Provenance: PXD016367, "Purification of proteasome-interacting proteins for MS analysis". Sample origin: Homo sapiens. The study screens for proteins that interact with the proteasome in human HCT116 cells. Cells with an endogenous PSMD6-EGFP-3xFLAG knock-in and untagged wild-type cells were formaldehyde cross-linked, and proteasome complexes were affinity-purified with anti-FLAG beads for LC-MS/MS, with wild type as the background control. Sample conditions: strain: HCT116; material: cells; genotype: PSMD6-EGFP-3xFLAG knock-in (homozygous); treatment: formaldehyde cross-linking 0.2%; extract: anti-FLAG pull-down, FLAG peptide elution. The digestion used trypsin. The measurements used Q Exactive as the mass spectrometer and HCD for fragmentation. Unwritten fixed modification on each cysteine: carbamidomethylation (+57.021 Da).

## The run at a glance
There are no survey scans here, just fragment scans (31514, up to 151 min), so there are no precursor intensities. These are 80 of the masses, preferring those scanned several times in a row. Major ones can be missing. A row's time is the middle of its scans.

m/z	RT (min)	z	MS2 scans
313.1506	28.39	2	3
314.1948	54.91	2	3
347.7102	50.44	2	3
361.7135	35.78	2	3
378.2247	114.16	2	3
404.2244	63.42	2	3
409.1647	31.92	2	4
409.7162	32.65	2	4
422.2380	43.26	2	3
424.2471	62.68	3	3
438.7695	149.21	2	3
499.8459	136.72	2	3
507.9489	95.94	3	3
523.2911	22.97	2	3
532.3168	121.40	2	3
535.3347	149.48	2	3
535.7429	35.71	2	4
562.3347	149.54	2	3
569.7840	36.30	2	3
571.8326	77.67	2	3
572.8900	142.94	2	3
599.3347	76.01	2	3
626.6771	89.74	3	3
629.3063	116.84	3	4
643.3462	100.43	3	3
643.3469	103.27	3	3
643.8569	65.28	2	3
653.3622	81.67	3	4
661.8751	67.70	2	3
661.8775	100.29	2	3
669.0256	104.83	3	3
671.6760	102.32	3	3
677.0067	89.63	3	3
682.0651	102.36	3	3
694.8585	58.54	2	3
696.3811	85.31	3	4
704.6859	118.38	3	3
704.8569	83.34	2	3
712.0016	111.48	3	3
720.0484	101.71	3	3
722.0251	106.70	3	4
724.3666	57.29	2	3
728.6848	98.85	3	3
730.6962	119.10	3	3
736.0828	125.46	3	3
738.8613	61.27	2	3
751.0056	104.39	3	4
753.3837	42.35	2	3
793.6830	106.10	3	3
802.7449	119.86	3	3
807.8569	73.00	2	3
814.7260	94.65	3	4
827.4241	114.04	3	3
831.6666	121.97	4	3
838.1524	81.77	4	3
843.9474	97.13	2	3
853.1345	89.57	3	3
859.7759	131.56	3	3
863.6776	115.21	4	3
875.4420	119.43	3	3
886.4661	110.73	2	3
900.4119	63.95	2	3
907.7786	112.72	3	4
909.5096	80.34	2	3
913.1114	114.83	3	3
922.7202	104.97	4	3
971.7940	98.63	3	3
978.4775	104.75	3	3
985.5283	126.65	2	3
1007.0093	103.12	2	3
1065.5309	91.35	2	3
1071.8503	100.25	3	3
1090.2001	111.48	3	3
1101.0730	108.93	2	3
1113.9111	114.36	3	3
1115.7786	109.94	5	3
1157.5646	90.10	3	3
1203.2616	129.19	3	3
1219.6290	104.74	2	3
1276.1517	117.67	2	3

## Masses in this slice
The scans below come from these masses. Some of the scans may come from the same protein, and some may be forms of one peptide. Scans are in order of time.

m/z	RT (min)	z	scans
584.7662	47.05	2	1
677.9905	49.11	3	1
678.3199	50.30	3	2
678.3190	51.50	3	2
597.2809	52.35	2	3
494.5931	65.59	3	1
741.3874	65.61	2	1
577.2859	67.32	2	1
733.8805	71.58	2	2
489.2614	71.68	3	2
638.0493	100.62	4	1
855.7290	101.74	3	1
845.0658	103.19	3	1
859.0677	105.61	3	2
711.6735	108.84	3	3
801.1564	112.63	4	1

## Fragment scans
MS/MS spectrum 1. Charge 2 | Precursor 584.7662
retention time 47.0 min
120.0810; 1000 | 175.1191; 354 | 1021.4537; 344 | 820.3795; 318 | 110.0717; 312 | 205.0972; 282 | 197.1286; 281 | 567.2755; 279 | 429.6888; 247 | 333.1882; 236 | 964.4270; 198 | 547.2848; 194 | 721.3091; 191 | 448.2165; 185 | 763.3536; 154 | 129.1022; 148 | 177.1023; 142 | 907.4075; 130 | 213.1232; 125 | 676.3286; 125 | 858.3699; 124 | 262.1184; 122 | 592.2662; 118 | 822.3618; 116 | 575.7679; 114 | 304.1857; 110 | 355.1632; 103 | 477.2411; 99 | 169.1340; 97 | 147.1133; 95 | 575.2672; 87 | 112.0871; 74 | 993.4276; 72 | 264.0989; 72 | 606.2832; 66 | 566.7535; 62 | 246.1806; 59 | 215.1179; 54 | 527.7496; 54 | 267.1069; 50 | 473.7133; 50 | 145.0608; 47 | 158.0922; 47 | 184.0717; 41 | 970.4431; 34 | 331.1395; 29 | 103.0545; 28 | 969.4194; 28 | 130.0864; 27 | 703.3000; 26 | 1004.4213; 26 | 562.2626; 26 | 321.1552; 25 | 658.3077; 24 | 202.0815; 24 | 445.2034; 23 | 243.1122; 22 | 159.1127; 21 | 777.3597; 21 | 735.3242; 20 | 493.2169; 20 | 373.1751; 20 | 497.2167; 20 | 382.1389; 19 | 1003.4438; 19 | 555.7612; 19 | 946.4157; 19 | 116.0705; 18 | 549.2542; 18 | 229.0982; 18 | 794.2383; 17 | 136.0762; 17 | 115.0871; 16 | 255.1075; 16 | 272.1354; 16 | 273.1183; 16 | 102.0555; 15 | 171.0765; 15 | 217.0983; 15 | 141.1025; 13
What it could be: {"FGGSGSQ(+0.98)VDSAR": "very strong, 99%"}
From: 26S proteasome non-ATPase regulatory subunit 2 (PSMD2, Q13200)
Interpreted peaks: 112.0871 immonium R-NH3; 120.0810 immonium F; 145.0608 internal GS; 158.0922 y1-NH3; 175.1191 y1; 177.1023 a2; 184.0717 internal GGS-H2O; 202.0815 internal GGS; 205.0972 b2; 262.1184 b3; 331.1395 b4-H2O; 333.1882 y3; 373.1751 y7-H2O(2+); 445.2034 y9-H2O(2+); 448.2165 y4; 473.7133 y10-H2O(2+); 547.2848 y5; 575.7679 precursor-H2O(2+); 658.3077 y6-H2O; 676.3286 y6; 703.3000 b8-H2O; 721.3091 b8; 763.3536 y7; 820.3795 y8; 907.4075 y9; 946.4157 y10-H2O; 964.4270 y10; 1003.4438 y11-H2O; 1004.4213 y11-NH3; 1021.4537 y11

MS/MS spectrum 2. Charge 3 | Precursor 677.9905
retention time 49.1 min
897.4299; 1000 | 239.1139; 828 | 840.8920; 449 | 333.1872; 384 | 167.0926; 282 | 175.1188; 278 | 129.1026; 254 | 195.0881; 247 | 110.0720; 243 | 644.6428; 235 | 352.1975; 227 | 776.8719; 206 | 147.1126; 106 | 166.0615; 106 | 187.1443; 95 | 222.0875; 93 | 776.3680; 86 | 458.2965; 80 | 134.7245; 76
What it could be: {"THLENNRFGGSGSQVDSAR": "strong, 90%"}
From: 26S proteasome non-ATPase regulatory subunit 2 (PSMD2, Q13200)
Interpreted peaks: 110.0720 immonium H; 175.1188 y1; 239.1139 b2; 333.1872 y3; 352.1975 b3; 776.3680 y15(2+); 840.8920 y16(2+); 897.4299 y17(2+)

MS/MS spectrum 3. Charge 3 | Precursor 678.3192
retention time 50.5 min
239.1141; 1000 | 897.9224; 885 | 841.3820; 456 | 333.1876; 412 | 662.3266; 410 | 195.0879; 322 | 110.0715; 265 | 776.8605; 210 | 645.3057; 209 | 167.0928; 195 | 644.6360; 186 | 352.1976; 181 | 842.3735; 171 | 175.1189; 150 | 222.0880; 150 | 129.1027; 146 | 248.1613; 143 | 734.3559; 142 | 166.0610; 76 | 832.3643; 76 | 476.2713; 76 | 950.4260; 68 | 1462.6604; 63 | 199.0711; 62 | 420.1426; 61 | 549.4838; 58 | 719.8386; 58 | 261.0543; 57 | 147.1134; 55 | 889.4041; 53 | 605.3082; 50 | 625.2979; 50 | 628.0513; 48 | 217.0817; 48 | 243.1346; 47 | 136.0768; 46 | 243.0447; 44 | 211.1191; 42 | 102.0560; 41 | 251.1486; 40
Against scan 2, this peptide measures about 0.99 Da heavier. Recurring here: that scan's b2, b3, y1 and y3. Shifted by that mass, divided by the ion's charge: scan 2's y15(2+) to 776.8605, y16(2+) to 841.3820, y17(2+) to 897.9224.
What it could be: {"THLENN(+0.98)RFGGSGSQVDSAR": "strong, 85%"}
From: 26S proteasome non-ATPase regulatory subunit 2 (PSMD2, Q13200)
Interpreted peaks: 102.0560 immonium E; 110.0715 immonium H; 175.1189 y1; 211.1191 a2; 239.1141 b2; 243.1346 internal LE; 251.1486 internal HL; 333.1876 y3; 352.1976 b3; 644.6360 y18(3+); 662.3266 y13(2+); 719.8386 y14(2+); 776.8605 y15(2+); 841.3820 y16(2+); 842.3735 b16-NH3(2+); 889.4041 y9-NH3; 897.9224 y17(2+)

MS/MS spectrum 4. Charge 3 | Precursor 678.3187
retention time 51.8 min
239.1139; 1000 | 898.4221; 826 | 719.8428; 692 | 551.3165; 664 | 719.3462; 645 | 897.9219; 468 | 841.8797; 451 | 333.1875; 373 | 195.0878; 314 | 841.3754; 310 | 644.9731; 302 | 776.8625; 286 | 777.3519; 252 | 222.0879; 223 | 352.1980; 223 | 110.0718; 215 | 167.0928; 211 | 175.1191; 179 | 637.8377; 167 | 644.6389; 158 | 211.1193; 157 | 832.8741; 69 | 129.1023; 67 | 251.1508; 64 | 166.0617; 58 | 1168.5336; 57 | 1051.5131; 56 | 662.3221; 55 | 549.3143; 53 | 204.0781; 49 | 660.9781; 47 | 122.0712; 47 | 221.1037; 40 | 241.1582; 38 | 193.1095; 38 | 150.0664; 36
Same precursor as scan 3. A modification may sit on another residue here, which would move the fragments between the two sites. The peaks in common include that scan's b3, y1, y3, y13(2+), y15(2+), y16(2+), y17(2+) and y18(3+).
What it could be: {"THLEN(+0.98)NRFGGSGSQVDSAR": "moderate, 80%", "THLENN(+0.98)RFGGSGSQVDSAR": "very weak, 10%"}
Localization is not certain.
From: 26S proteasome non-ATPase regulatory subunit 2 (PSMD2, Q13200)
Interpreted peaks, taking the likeliest candidate: 110.0718 immonium H; 175.1191 y1; 211.1193 a2; 221.1037 b2-H2O; 239.1139 b2; 251.1508 internal HL; 333.1875 y3; 352.1980 b3; 644.6389 y18(3+); 644.9731 y18(3+) iso1; 662.3221 y13(2+); 719.3462 y14(2+); 719.8428 y14(2+) iso1; 776.8625 y15(2+); 832.8741 y16-NH3(2+); 841.3754 y16(2+); 841.8797 b16-H2O(2+); 897.9219 y17(2+); 898.4221 y17(2+) iso1

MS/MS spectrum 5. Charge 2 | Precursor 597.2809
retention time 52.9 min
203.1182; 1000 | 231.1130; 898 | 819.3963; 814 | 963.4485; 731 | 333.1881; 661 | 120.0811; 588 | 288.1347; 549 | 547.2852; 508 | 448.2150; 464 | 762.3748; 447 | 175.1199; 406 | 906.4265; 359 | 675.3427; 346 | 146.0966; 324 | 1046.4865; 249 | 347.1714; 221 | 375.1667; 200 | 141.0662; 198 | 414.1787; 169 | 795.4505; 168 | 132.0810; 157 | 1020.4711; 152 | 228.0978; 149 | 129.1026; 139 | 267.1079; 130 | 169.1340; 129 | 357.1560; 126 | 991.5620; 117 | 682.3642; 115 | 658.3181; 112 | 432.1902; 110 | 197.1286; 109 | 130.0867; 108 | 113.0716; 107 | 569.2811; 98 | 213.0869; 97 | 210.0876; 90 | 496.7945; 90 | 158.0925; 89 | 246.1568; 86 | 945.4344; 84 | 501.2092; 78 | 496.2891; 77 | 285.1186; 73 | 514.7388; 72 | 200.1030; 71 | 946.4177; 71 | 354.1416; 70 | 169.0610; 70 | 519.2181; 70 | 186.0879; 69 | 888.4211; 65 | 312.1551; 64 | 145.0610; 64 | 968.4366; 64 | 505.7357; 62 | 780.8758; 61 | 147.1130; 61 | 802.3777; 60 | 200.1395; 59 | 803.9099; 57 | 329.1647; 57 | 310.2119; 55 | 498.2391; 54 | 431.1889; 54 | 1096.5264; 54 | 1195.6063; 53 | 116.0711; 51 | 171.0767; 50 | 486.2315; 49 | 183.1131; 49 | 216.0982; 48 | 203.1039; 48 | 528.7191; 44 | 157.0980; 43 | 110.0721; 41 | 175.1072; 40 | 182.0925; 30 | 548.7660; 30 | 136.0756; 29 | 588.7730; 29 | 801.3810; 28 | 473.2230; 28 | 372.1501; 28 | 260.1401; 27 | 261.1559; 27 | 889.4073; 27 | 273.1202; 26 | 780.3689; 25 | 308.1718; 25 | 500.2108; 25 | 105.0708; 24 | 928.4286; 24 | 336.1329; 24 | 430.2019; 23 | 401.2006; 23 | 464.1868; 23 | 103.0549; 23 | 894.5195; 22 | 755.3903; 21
Against scan 1, the neutral mass is about 25.03 Da heavier. The peaks in common include that scan's y1, y3, y4 and y5.
What it could be: {"(+26.02)-FGGSGSQVDSAR": "strong, 85%"}
From: 26S proteasome non-ATPase regulatory subunit 2 (PSMD2, Q13200)
Interpreted peaks: 120.0811 immonium F; 145.0610 internal GS; 146.0966 a1; 158.0925 y1-NH3; 175.1199 y1; 203.1182 a2; 216.0982 internal SQ; 231.1130 b2; 246.1568 y2; 260.1401 a3; 273.1202 internal GSQ; 288.1347 b3; 333.1881 y3; 347.1714 a4; 357.1560 b4-H2O; 375.1667 b4; 401.2006 y8-H2O(2+); 414.1787 b5-H2O; 430.2019 y4-H2O; 431.1889 y4-NH3; 432.1902 b5; 448.2150 y4; 473.2230 y10-H2O(2+); 501.2092 b6-H2O; 519.2181 b6; 547.2852 y5; 588.7730 precursor-NH3(2+); 658.3181 y6-NH3; 675.3427 y6; 762.3748 y7; 801.3810 y8-H2O; 819.3963 y8; 888.4211 y9-H2O; 889.4073 y9-NH3; 906.4265 y9; 945.4344 y10-H2O; 946.4177 y10-NH3; 963.4485 y10; 1020.4711 y11

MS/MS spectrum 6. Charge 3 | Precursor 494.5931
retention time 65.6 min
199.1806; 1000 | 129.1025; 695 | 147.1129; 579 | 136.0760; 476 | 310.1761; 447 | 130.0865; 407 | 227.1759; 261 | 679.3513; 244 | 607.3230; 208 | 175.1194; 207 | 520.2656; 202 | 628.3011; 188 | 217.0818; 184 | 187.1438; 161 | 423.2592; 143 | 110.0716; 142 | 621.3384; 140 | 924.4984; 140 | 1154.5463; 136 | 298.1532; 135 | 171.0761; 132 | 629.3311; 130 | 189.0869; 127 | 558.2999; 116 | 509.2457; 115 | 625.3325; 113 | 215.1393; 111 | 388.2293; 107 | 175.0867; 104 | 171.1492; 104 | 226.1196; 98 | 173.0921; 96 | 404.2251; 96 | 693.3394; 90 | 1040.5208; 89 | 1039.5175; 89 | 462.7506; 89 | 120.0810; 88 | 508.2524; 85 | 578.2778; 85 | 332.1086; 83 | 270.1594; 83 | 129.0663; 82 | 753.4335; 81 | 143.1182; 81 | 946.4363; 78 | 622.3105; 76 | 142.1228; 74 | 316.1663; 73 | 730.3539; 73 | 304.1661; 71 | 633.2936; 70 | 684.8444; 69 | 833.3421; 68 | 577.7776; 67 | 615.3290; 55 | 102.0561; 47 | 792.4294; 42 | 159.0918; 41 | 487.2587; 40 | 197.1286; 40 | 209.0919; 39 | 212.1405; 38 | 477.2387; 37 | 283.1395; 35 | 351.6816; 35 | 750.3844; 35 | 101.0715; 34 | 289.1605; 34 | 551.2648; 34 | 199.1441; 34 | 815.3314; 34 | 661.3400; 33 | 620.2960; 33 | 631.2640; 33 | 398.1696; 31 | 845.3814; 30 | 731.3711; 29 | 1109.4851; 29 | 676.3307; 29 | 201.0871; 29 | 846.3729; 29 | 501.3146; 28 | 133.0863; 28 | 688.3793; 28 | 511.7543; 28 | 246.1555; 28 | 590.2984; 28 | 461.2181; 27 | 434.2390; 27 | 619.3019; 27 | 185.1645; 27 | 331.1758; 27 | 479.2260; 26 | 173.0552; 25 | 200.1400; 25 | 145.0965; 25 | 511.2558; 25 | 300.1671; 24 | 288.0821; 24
What it could be: {"LLTDDGNKW(+15.99)LYK": "strong, 90%"}
From: 26S proteasome non-ATPase regulatory subunit 2 (PSMD2, Q13200)
Interpreted peaks: 129.1025 y1-H2O; 130.0865 y1-NH3; 136.0760 immonium Y; 147.1129 y1; 159.0918 immonium W; 173.0552 internal DG; 187.1438 internal LT-CO; 189.0869 internal TD-CO; 197.1286 internal LT-H2O; 199.1806 a2; 215.1393 internal LT; 217.0818 internal TD; 227.1759 b2; 288.0821 internal DDG; 300.1671 internal GNK; 310.1761 y2; 316.1663 internal W(+15.99)L; 331.1758 internal KW(+15.99); 332.1086 internal TDD; 423.2592 y3; 434.2390 y6(2+); 462.7506 y7(2+); 479.2260 internal W(+15.99)LY; 511.2558 y8-H2O(2+); 511.7543 y8-NH3(2+); 520.2656 y8(2+); 558.2999 internal NKW(+15.99)L; 577.7776 y9(2+); 578.2778 y9(2+) iso1; 607.3230 y4-H2O; 619.3019 y10-H2O(2+); 625.3325 y4; 628.3011 y10(2+); 676.3307 y11-NH3(2+); 684.8444 y11(2+); 753.4335 y5; 924.4984 y7; 1039.5175 y8; 1040.5208 y8 iso1; 1154.5463 y9

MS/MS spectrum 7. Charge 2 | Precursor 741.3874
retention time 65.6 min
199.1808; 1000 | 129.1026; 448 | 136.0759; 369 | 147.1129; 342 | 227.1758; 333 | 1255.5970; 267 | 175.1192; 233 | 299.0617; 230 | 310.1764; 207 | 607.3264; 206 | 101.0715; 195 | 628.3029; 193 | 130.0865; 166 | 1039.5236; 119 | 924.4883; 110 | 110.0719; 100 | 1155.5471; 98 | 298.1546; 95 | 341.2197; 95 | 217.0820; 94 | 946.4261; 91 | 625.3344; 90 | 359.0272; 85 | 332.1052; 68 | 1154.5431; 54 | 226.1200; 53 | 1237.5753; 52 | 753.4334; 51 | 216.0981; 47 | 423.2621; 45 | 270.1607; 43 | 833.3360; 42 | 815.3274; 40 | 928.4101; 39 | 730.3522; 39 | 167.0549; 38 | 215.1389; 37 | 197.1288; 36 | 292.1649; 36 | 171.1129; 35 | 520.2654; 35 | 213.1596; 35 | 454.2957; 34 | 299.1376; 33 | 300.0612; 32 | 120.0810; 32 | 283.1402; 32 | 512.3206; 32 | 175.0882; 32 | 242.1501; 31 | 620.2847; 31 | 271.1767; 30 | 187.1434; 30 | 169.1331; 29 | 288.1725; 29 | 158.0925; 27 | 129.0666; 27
Same neutral mass as scan 6, in a different charge state and at about the same time. Recurring here: scan 6's y3, y4, y5, y7, y8, y8(2+), y9 and y10(2+).
What it could be: {"LLTDDGNKW(+15.99)LYK": "strong, 90%"}
From: 26S proteasome non-ATPase regulatory subunit 2 (PSMD2, Q13200)
Interpreted peaks: 129.1026 y1-H2O; 130.0865 y1-NH3; 136.0759 immonium Y; 147.1129 y1; 187.1434 internal LT-CO; 197.1288 internal LT-H2O; 199.1808 a2; 215.1389 internal LT; 217.0820 internal TD; 227.1758 b2; 292.1649 y2-H2O; 310.1764 y2; 423.2621 y3; 520.2654 y8(2+); 607.3264 y4-H2O; 625.3344 y4; 628.3029 y10(2+); 753.4334 y5; 924.4883 y7; 1039.5236 y8; 1154.5431 y9; 1255.5970 y10

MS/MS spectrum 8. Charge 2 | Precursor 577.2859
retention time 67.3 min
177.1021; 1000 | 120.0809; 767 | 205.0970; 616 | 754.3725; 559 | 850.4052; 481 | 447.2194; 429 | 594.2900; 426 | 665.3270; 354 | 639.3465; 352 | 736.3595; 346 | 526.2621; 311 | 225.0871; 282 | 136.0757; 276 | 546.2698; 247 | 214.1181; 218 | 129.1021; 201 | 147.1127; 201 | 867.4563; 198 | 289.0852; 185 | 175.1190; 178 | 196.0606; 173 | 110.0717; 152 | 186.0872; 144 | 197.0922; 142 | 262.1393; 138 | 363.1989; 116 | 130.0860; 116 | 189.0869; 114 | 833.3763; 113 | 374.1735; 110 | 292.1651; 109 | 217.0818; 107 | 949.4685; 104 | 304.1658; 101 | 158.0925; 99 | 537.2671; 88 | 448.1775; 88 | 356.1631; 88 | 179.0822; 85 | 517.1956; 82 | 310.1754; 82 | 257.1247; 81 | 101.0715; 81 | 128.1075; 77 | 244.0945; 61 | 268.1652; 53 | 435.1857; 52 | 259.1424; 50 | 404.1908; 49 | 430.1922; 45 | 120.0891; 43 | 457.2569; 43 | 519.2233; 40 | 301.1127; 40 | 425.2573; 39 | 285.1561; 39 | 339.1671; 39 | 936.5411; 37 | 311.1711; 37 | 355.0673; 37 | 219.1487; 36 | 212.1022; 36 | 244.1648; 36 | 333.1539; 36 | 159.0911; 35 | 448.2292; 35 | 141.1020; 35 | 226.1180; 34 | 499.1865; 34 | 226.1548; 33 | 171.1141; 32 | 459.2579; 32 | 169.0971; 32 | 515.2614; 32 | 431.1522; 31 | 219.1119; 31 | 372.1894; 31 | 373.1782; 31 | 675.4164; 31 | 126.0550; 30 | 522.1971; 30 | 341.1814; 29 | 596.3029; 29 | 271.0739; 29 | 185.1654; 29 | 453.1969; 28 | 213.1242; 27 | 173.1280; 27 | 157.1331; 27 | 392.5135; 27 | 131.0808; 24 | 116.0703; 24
What it could be: {"GFVNAAFGQDK": "very strong, 99%"}
From: 26S proteasome non-ATPase regulatory subunit 2 (PSMD2, Q13200)
Interpreted peaks: 101.0715 immonium Q; 120.0809 immonium F; 129.1021 y1-H2O; 130.0860 y1-NH3; 147.1127 y1; 158.0925 internal NA-CO; 177.1021 a2; 186.0872 internal NA; 205.0970 b2; 214.1181 internal VN; 219.1119 internal AF; 244.0945 internal QD; 257.1247 internal NAA; 262.1393 y2; 285.1561 internal VNA; 301.1127 internal GQD; 304.1658 b3; 333.1539 internal FGQ; 372.1894 y3-H2O; 404.1908 internal NAAF; 430.1922 y4-NH3; 447.2194 y4; 594.2900 y5; 665.3270 y6; 736.3595 y7; 833.3763 y8-NH3; 850.4052 y8; 949.4685 y9

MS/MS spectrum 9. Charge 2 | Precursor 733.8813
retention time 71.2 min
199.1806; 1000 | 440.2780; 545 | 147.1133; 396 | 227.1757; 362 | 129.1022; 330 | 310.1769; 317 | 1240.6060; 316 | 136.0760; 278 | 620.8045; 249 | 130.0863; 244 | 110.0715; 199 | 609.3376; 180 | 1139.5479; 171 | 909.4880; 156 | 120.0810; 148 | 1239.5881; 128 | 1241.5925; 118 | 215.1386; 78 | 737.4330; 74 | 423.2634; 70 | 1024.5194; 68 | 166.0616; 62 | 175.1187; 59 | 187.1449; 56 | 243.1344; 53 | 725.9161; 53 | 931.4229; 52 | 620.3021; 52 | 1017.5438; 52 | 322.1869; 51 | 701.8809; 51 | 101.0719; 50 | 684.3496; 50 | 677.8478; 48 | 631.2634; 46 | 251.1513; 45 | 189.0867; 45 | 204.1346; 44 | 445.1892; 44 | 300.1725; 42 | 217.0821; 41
Against scan 6, this peptide measures about 15.01 Da lighter. The peaks in common include that scan's b2, y1, y2 and y3. Shifted by that mass, divided by the ion's charge: that scan's y7 to 909.4880, y8 to 1024.5194, y9 to 1139.5479, y10(2+) to 620.8045.
What it could be: {"LLTDDGN(+0.98)KWLYK": "strong, 95%"}
From: 26S proteasome non-ATPase regulatory subunit 2 (PSMD2, Q13200)
Interpreted peaks: 129.1022 y1-H2O; 130.0863 y1-NH3; 136.0760 immonium Y; 147.1133 y1; 187.1449 internal LT-CO; 189.0867 internal TD-CO; 199.1806 a2; 215.1386 internal LT; 217.0821 internal TD; 227.1757 b2; 300.1725 internal WL; 310.1769 y2; 423.2634 y3; 609.3376 y4; 620.8045 y10(2+); 737.4330 y5; 909.4880 y7; 1024.5194 y8; 1139.5479 y9; 1240.6060 y10

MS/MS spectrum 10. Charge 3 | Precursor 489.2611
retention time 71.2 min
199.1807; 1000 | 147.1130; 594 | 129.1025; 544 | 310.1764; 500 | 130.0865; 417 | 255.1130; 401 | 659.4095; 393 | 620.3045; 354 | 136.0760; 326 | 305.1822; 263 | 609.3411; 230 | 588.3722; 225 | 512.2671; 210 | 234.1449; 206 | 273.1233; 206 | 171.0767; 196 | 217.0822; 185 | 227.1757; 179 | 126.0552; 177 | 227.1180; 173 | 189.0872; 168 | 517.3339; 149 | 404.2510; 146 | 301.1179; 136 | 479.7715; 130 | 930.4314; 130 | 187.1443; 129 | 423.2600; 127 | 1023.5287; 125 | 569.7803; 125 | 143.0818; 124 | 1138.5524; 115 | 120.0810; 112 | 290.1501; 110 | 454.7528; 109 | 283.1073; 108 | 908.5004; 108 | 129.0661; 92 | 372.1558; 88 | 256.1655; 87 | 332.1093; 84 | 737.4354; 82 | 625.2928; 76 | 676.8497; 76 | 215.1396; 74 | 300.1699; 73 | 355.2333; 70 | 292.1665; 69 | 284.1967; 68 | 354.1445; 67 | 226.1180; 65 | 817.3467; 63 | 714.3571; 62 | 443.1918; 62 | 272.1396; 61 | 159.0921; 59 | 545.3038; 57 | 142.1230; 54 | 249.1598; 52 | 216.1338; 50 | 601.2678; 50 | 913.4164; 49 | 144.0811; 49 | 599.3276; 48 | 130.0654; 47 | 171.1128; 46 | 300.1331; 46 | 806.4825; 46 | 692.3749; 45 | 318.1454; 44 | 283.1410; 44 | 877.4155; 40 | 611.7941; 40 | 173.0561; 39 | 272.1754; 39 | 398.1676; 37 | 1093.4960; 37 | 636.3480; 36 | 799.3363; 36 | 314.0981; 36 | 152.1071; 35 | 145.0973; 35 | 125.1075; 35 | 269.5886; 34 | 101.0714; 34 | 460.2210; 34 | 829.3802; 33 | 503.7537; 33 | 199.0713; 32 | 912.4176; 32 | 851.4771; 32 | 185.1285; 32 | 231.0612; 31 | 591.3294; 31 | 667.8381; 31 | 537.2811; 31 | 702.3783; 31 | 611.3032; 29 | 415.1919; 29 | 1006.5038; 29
Relative to scan 9, this peptide measures about 0.99 Da lighter. The peaks in common include that scan's b2, y1, y2, y3, y4 and y5. Moved by the same mass, divided by the ion's charge: scan 9's y7 to 908.5004, y8 to 1023.5287, y9 to 1138.5524, y10(2+) to 620.3045.
What it could be: {"LLTDDGNKWLYK": "very strong, 99%"}
From: 26S proteasome non-ATPase regulatory subunit 2 (PSMD2, Q13200)
Interpreted peaks: 129.1025 y1-H2O; 130.0865 y1-NH3; 136.0760 immonium Y; 147.1130 y1; 159.0921 immonium W; 173.0561 internal DG; 187.1443 internal LT-CO; 189.0872 internal TD-CO; 199.0713 internal TD-H2O; 199.1807 a2; 215.1396 internal LT; 217.0822 internal TD; 227.1757 b2; 231.0612 internal DD; 272.1754 internal WL-CO; 292.1665 y2-H2O; 300.1699 internal WL; 310.1764 y2; 314.0981 internal TDD-H2O; 332.1093 internal TDD; 415.1919 internal DGNK; 423.2600 y3; 454.7528 y7(2+); 503.7537 y8-NH3(2+); 512.2671 y8(2+); 569.7803 y9(2+); 591.3294 y4-H2O; 609.3411 y4; 611.3032 y10-H2O(2+); 611.7941 y10-NH3(2+); 620.3045 y10(2+); 667.8381 y11-H2O(2+); 676.8497 y11(2+); 737.4354 y5; 851.4771 y6; 908.5004 y7; 1006.5038 y8-NH3; 1023.5287 y8; 1138.5524 y9

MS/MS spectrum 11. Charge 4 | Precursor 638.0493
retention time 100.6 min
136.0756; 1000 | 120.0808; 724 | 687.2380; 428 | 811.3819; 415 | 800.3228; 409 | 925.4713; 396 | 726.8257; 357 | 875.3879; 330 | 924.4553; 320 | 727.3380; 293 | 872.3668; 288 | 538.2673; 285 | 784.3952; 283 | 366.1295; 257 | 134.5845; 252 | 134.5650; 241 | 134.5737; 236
What it could be: {"NECDPALALLSDYVLHNSNTM(+15.99)R": "weak, 60%"}
From: 26S proteasome non-ATPase regulatory subunit 2 (PSMD2, Q13200), if the peptide is right
Interpreted peaks: 136.0756 immonium Y; 366.1295 internal SDY; 687.2380 b6; 726.8257 y12(2+); 800.3228 b7; 811.3819 y7-CH4SO; 875.3879 y7

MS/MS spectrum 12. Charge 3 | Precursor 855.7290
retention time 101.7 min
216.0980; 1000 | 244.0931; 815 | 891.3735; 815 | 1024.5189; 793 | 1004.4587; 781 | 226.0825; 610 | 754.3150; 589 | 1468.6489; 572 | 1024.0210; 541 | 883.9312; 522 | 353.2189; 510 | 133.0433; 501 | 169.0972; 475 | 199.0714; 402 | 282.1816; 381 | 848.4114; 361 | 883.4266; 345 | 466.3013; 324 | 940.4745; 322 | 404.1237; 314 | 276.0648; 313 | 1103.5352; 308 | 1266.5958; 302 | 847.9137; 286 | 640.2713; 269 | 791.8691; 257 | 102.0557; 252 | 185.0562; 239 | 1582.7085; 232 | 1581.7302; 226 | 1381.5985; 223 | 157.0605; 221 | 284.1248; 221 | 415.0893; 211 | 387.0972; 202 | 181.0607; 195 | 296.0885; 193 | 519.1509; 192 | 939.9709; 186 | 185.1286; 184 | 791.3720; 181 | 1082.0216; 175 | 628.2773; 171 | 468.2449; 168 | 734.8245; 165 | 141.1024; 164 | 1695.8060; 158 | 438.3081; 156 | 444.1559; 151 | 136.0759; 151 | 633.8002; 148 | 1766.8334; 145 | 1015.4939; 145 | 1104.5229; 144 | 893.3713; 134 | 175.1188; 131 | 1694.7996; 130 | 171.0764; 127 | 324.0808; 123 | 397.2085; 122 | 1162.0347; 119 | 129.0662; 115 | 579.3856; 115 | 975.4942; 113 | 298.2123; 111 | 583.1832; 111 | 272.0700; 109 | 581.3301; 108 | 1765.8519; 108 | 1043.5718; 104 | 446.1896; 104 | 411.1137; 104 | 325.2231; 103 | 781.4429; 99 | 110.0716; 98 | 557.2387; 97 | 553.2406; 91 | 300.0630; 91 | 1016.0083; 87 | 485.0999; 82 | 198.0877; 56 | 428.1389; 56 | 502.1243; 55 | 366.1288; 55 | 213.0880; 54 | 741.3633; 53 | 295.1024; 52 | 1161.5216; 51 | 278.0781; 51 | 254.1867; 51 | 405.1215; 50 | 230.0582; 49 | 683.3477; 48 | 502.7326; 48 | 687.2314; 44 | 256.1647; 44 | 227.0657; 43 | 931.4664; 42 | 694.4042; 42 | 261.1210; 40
What it could be: {"NECDPALALLSDYVLHNSNTM(+31.99)R": "strong, 85%"}
From: 26S proteasome non-ATPase regulatory subunit 2 (PSMD2, Q13200)
Interpreted peaks: 102.0557 immonium E; 110.0716 immonium H; 133.0433 immonium C(cam); 136.0759 immonium Y; 141.1024 internal PA-CO; 169.0972 internal PA; 175.1188 y1; 185.1286 internal AL; 213.0880 internal DP; 216.0980 a2; 226.0825 b2-H2O; 227.0657 b2-NH3; 244.0931 b2; 256.1647 internal ALA; 276.0648 internal CD; 282.1816 internal PAL; 284.1248 internal DPA; 298.2123 internal LAL; 353.2189 internal PALA; 366.1288 internal SDY; 387.0972 b3-NH3; 397.2085 internal DPAL; 404.1237 b3; 444.1559 internal CDPA; 446.1896 y7(2+); 466.3013 internal PALAL; 502.1243 b4-NH3; 502.7326 y8(2+); 519.1509 b4; 553.2406 y4; 579.3856 internal PALALL; 633.8002 y10(2+); 640.2713 y5; 734.8245 y12(2+); 754.3150 y6; 791.3720 y13(2+); 791.8691 y13(2+) iso1; 847.9137 y14(2+); 848.4114 y14(2+) iso1; 883.4266 y15(2+); 883.9312 y15(2+) iso1; 891.3735 y7; 931.4664 y16-NH3(2+); 939.9709 y16(2+); 940.4745 y16(2+) iso1; 975.4942 y17(2+); 1004.4587 y8; 1015.4939 y18-NH3(2+); 1024.0210 y18(2+); 1024.5189 y18(2+) iso1; 1103.5352 y9; 1266.5958 y10; 1468.6489 y12; 1581.7302 y13; 1694.7996 y14; 1695.8060 y14 iso1; 1765.8519 y15

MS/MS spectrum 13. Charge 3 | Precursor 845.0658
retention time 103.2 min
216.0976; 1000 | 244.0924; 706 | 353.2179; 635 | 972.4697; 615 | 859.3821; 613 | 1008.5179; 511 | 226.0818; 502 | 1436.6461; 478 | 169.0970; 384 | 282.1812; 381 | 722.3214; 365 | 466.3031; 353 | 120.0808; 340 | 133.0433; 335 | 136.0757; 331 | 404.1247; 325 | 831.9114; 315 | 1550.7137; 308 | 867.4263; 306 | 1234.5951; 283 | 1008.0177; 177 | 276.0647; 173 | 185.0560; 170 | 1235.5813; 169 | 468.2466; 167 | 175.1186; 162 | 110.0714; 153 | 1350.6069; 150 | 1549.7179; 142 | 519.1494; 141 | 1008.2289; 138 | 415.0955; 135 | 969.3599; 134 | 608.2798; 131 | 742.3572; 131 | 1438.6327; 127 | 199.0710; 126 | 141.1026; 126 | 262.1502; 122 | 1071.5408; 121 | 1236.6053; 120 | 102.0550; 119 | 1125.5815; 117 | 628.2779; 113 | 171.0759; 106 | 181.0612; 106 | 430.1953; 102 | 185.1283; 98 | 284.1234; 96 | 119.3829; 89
Against scan 12, this peptide measures about 31.99 Da lighter. Shared peaks include that scan's b2, b3, b4 and y1. Moved by the same mass, divided by the ion's charge: that scan's y5 to 608.2798, y6 to 722.3214, y7 to 859.3821, y7(2+) to 430.1953, y8 to 972.4697.
What it could be: {"NECDPALALLSDYVLHNSNTMR": "very strong, 99%"}
From: 26S proteasome non-ATPase regulatory subunit 2 (PSMD2, Q13200)
Interpreted peaks: 102.0550 immonium E; 110.0714 immonium H; 133.0433 immonium C(cam); 136.0757 immonium Y; 141.1026 internal PA-CO; 169.0970 internal PA; 175.1186 y1; 185.1283 internal AL; 216.0976 a2; 226.0818 b2-H2O; 244.0924 b2; 276.0647 internal CD; 282.1812 internal PAL; 284.1234 internal DPA; 353.2179 internal PALA; 404.1247 b3; 430.1953 y7(2+); 466.3031 internal PALAL; 519.1494 b4; 608.2798 y5; 722.3214 y6; 831.9114 y14(2+); 859.3821 y7; 867.4263 y15(2+); 972.4697 y8; 1008.0177 y18(2+); 1071.5408 y9; 1234.5951 y10; 1436.6461 y12; 1549.7179 y13

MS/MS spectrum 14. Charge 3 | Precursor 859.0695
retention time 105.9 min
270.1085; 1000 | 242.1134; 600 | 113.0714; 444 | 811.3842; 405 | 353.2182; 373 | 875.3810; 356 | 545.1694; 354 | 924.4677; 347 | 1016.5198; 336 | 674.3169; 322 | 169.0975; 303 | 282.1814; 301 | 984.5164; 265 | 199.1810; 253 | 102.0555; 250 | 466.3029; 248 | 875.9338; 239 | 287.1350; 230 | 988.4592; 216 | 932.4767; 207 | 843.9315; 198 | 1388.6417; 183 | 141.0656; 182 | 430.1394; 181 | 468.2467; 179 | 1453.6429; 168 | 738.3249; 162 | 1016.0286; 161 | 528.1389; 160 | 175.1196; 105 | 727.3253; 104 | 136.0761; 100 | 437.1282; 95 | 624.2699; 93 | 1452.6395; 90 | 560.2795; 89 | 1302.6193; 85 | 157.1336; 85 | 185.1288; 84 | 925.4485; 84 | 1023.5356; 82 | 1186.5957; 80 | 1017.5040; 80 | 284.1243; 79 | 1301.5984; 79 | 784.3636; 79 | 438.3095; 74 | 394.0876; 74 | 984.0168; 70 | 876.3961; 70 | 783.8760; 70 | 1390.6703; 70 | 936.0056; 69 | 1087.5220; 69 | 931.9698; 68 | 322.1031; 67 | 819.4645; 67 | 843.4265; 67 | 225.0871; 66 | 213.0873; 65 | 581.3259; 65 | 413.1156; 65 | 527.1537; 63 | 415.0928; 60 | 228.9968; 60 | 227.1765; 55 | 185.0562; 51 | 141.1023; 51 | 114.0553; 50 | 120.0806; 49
What it could be: {"(+26.02)-NECDPALALLSDYVLHNSNTM(+15.99)R": "strong, 85%"}
From: 26S proteasome non-ATPase regulatory subunit 2 (PSMD2, Q13200)
Interpreted peaks: 102.0555 immonium E; 113.0714 a1; 136.0761 immonium Y; 141.0656 b1; 141.1023 internal PA-CO; 157.1336 internal AL-CO; 169.0975 internal PA; 175.1196 y1; 185.1288 internal AL; 199.1810 internal LL-CO; 213.0873 internal DP; 227.1765 internal LL; 242.1134 a2; 270.1085 b2; 282.1814 internal PAL; 284.1243 internal DPA; 353.2182 internal PALA; 413.1156 b3-NH3; 430.1394 b3; 466.3029 internal PALAL; 527.1537 b4-H2O; 528.1389 b4-NH3; 545.1694 b4; 560.2795 y5-CH4SO; 624.2699 y5; 674.3169 y11-H2O(2+); 738.3249 y6; 811.3842 y7-CH4SO; 875.3810 y7; 924.4677 y8-CH4SO; 931.9698 y16(2+); 984.0168 y18-CH4SO(2+); 988.4592 y8; 1016.0286 y18(2+); 1023.5356 y9-CH4SO; 1087.5220 y9; 1186.5957 y10-CH4SO; 1452.6395 y12

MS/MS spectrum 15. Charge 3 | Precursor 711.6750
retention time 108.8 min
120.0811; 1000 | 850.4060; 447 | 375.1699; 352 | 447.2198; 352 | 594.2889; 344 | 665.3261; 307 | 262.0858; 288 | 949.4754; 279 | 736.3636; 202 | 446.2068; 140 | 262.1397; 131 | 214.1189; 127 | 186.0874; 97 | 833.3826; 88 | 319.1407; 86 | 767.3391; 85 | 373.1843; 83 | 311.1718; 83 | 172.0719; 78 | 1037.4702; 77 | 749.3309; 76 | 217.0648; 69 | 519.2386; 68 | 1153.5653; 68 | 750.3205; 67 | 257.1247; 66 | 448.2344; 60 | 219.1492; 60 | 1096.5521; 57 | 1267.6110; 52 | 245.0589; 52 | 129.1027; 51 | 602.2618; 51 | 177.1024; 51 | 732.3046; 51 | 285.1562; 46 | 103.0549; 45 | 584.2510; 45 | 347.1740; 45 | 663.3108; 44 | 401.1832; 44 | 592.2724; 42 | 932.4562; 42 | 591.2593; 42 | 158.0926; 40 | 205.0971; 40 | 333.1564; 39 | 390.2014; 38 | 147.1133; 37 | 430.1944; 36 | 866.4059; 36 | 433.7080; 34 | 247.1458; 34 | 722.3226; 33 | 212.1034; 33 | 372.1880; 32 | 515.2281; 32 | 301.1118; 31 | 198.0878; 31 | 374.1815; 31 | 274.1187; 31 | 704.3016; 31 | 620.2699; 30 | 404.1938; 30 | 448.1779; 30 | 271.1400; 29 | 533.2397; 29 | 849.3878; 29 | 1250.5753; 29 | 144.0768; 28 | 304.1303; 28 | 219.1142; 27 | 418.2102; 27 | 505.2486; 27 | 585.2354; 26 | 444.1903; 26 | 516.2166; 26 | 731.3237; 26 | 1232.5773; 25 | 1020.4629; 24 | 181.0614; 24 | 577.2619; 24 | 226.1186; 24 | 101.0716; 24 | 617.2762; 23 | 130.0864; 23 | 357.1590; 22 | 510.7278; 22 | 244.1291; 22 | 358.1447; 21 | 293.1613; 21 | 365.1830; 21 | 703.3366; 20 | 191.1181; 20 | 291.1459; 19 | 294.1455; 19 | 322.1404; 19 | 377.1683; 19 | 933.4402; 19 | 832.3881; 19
Relative to scan 8, this peptide measures about 979.45 Da heavier. Recurring here: scan 8's y1, y2, y4, y5, y6, y7, y8 and y9.
What it could be: {"M(+15.99)NLASSFVNGFVNAAFGQDK": "very strong, 99%"}
From: 26S proteasome non-ATPase regulatory subunit 2 (PSMD2, Q13200)
Interpreted peaks: 101.0716 immonium Q; 120.0811 immonium F; 129.1027 y1-H2O; 130.0864 y1-NH3; 144.0768 internal NG-CO; 147.1133 y1; 158.0926 internal NA-CO; 172.0719 internal NG; 177.1024 internal GF-CO; 186.0874 internal NA; 191.1181 internal AF-CO; 198.0878 b2-CH4SO; 205.0971 internal GF; 214.1189 internal VN; 219.1142 internal AF; 219.1492 internal FV-CO; 244.1291 y2-H2O; 245.0589 b2-NH3; 247.1458 internal FV; 257.1247 internal NAA; 262.0858 b2; 262.1397 y2; 271.1400 internal VNG; 285.1562 internal VNA; 301.1118 internal GQD; 304.1303 internal SSF-H2O; 311.1718 b3-CH4SO; 319.1407 internal NGF; 322.1404 internal SSF; 333.1564 internal FGQ; 347.1740 a3; 357.1590 b3-H2O; 358.1447 b3-NH3; 372.1880 y3-H2O; 375.1699 b3; 390.2014 y3; 404.1938 internal NAAF; 418.2102 a4; 430.1944 y4-NH3; 446.2068 b4; 447.2198 y4; 515.2281 b5-H2O; 516.2166 b5-NH3; 533.2397 b5; 577.2619 y5-NH3; 592.2724 a6; 594.2889 y5; 602.2618 b6-H2O; 620.2699 b6; 665.3261 y6; 703.3366 b7-CH4SO; 736.3636 y7; 749.3309 b7-H2O; 750.3205 b7-NH3; 767.3391 b7; 832.3881 y8-H2O; 833.3826 y8-NH3; 849.3878 b8-NH3; 850.4060 y8; 866.4059 b8; 932.4562 y9-NH3; 949.4754 y9; 1037.4702 b10; 1096.5521 y10; 1153.5653 y11; 1250.5753 y12-NH3; 1267.6110 y12

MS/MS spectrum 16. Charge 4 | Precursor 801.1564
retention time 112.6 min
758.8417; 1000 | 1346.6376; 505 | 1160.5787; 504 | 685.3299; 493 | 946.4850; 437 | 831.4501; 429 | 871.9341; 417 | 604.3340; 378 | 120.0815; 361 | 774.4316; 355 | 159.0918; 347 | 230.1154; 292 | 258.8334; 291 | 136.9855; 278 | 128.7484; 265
What it could be: {"NKDHGM(+15.99)LSAAASLGM(+15.99)ILLWDVDGGLTQIDK": "strong, 90%"}
From: 26S proteasome non-ATPase regulatory subunit 2 (PSMD2, Q13200)
Interpreted peaks: 159.0918 immonium W; 230.1154 internal TQ; 604.3340 y5; 685.3299 b14(2+); 758.8417 b15(2+); 774.4316 y7; 831.4501 y8; 871.9341 b17(2+); 946.4850 y9; 1160.5787 y11; 1346.6376 y12

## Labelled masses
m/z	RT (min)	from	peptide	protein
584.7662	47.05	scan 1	FGGSGSQ(+0.98)VDSAR	PSMD2
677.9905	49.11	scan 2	THLENNRFGGSGSQVDSAR	PSMD2
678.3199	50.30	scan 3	THLENN(+0.98)RFGGSGSQVDSAR	PSMD2
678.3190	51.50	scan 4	THLEN(+0.98)NRFGGSGSQVDSAR (site uncertain)	PSMD2
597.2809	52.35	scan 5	(+26.02)-FGGSGSQVDSAR	PSMD2
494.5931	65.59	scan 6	LLTDDGNKW(+15.99)LYK	PSMD2
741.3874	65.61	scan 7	LLTDDGNKW(+15.99)LYK	PSMD2
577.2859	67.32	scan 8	GFVNAAFGQDK	PSMD2
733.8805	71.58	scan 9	LLTDDGN(+0.98)KWLYK	PSMD2
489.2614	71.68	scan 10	LLTDDGNKWLYK	PSMD2
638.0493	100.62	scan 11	NECDPALALLSDYVLHNSNTM(+15.99)R (uncertain)	PSMD2, if the peptide is right
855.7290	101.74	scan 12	NECDPALALLSDYVLHNSNTM(+31.99)R	PSMD2
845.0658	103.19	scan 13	NECDPALALLSDYVLHNSNTMR	PSMD2
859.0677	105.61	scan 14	(+26.02)-NECDPALALLSDYVLHNSNTM(+15.99)R	PSMD2
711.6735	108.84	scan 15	M(+15.99)NLASSFVNGFVNAAFGQDK	PSMD2
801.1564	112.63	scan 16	NKDHGM(+15.99)LSAAASLGM(+15.99)ILLWDVDGGLTQIDK	PSMD2

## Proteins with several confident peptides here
- Scans 1, 2, 3, 4, 5, 6, 7, 8, 9, 10, 12, 13, 14, 15 and 16: 7 peptides of 26S proteasome non-ATPase regulatory subunit 2 (PSMD2, Q13200). These scans cover residues 351-431 and 457-478 of its 908 residues. Scan 11 may belong here too.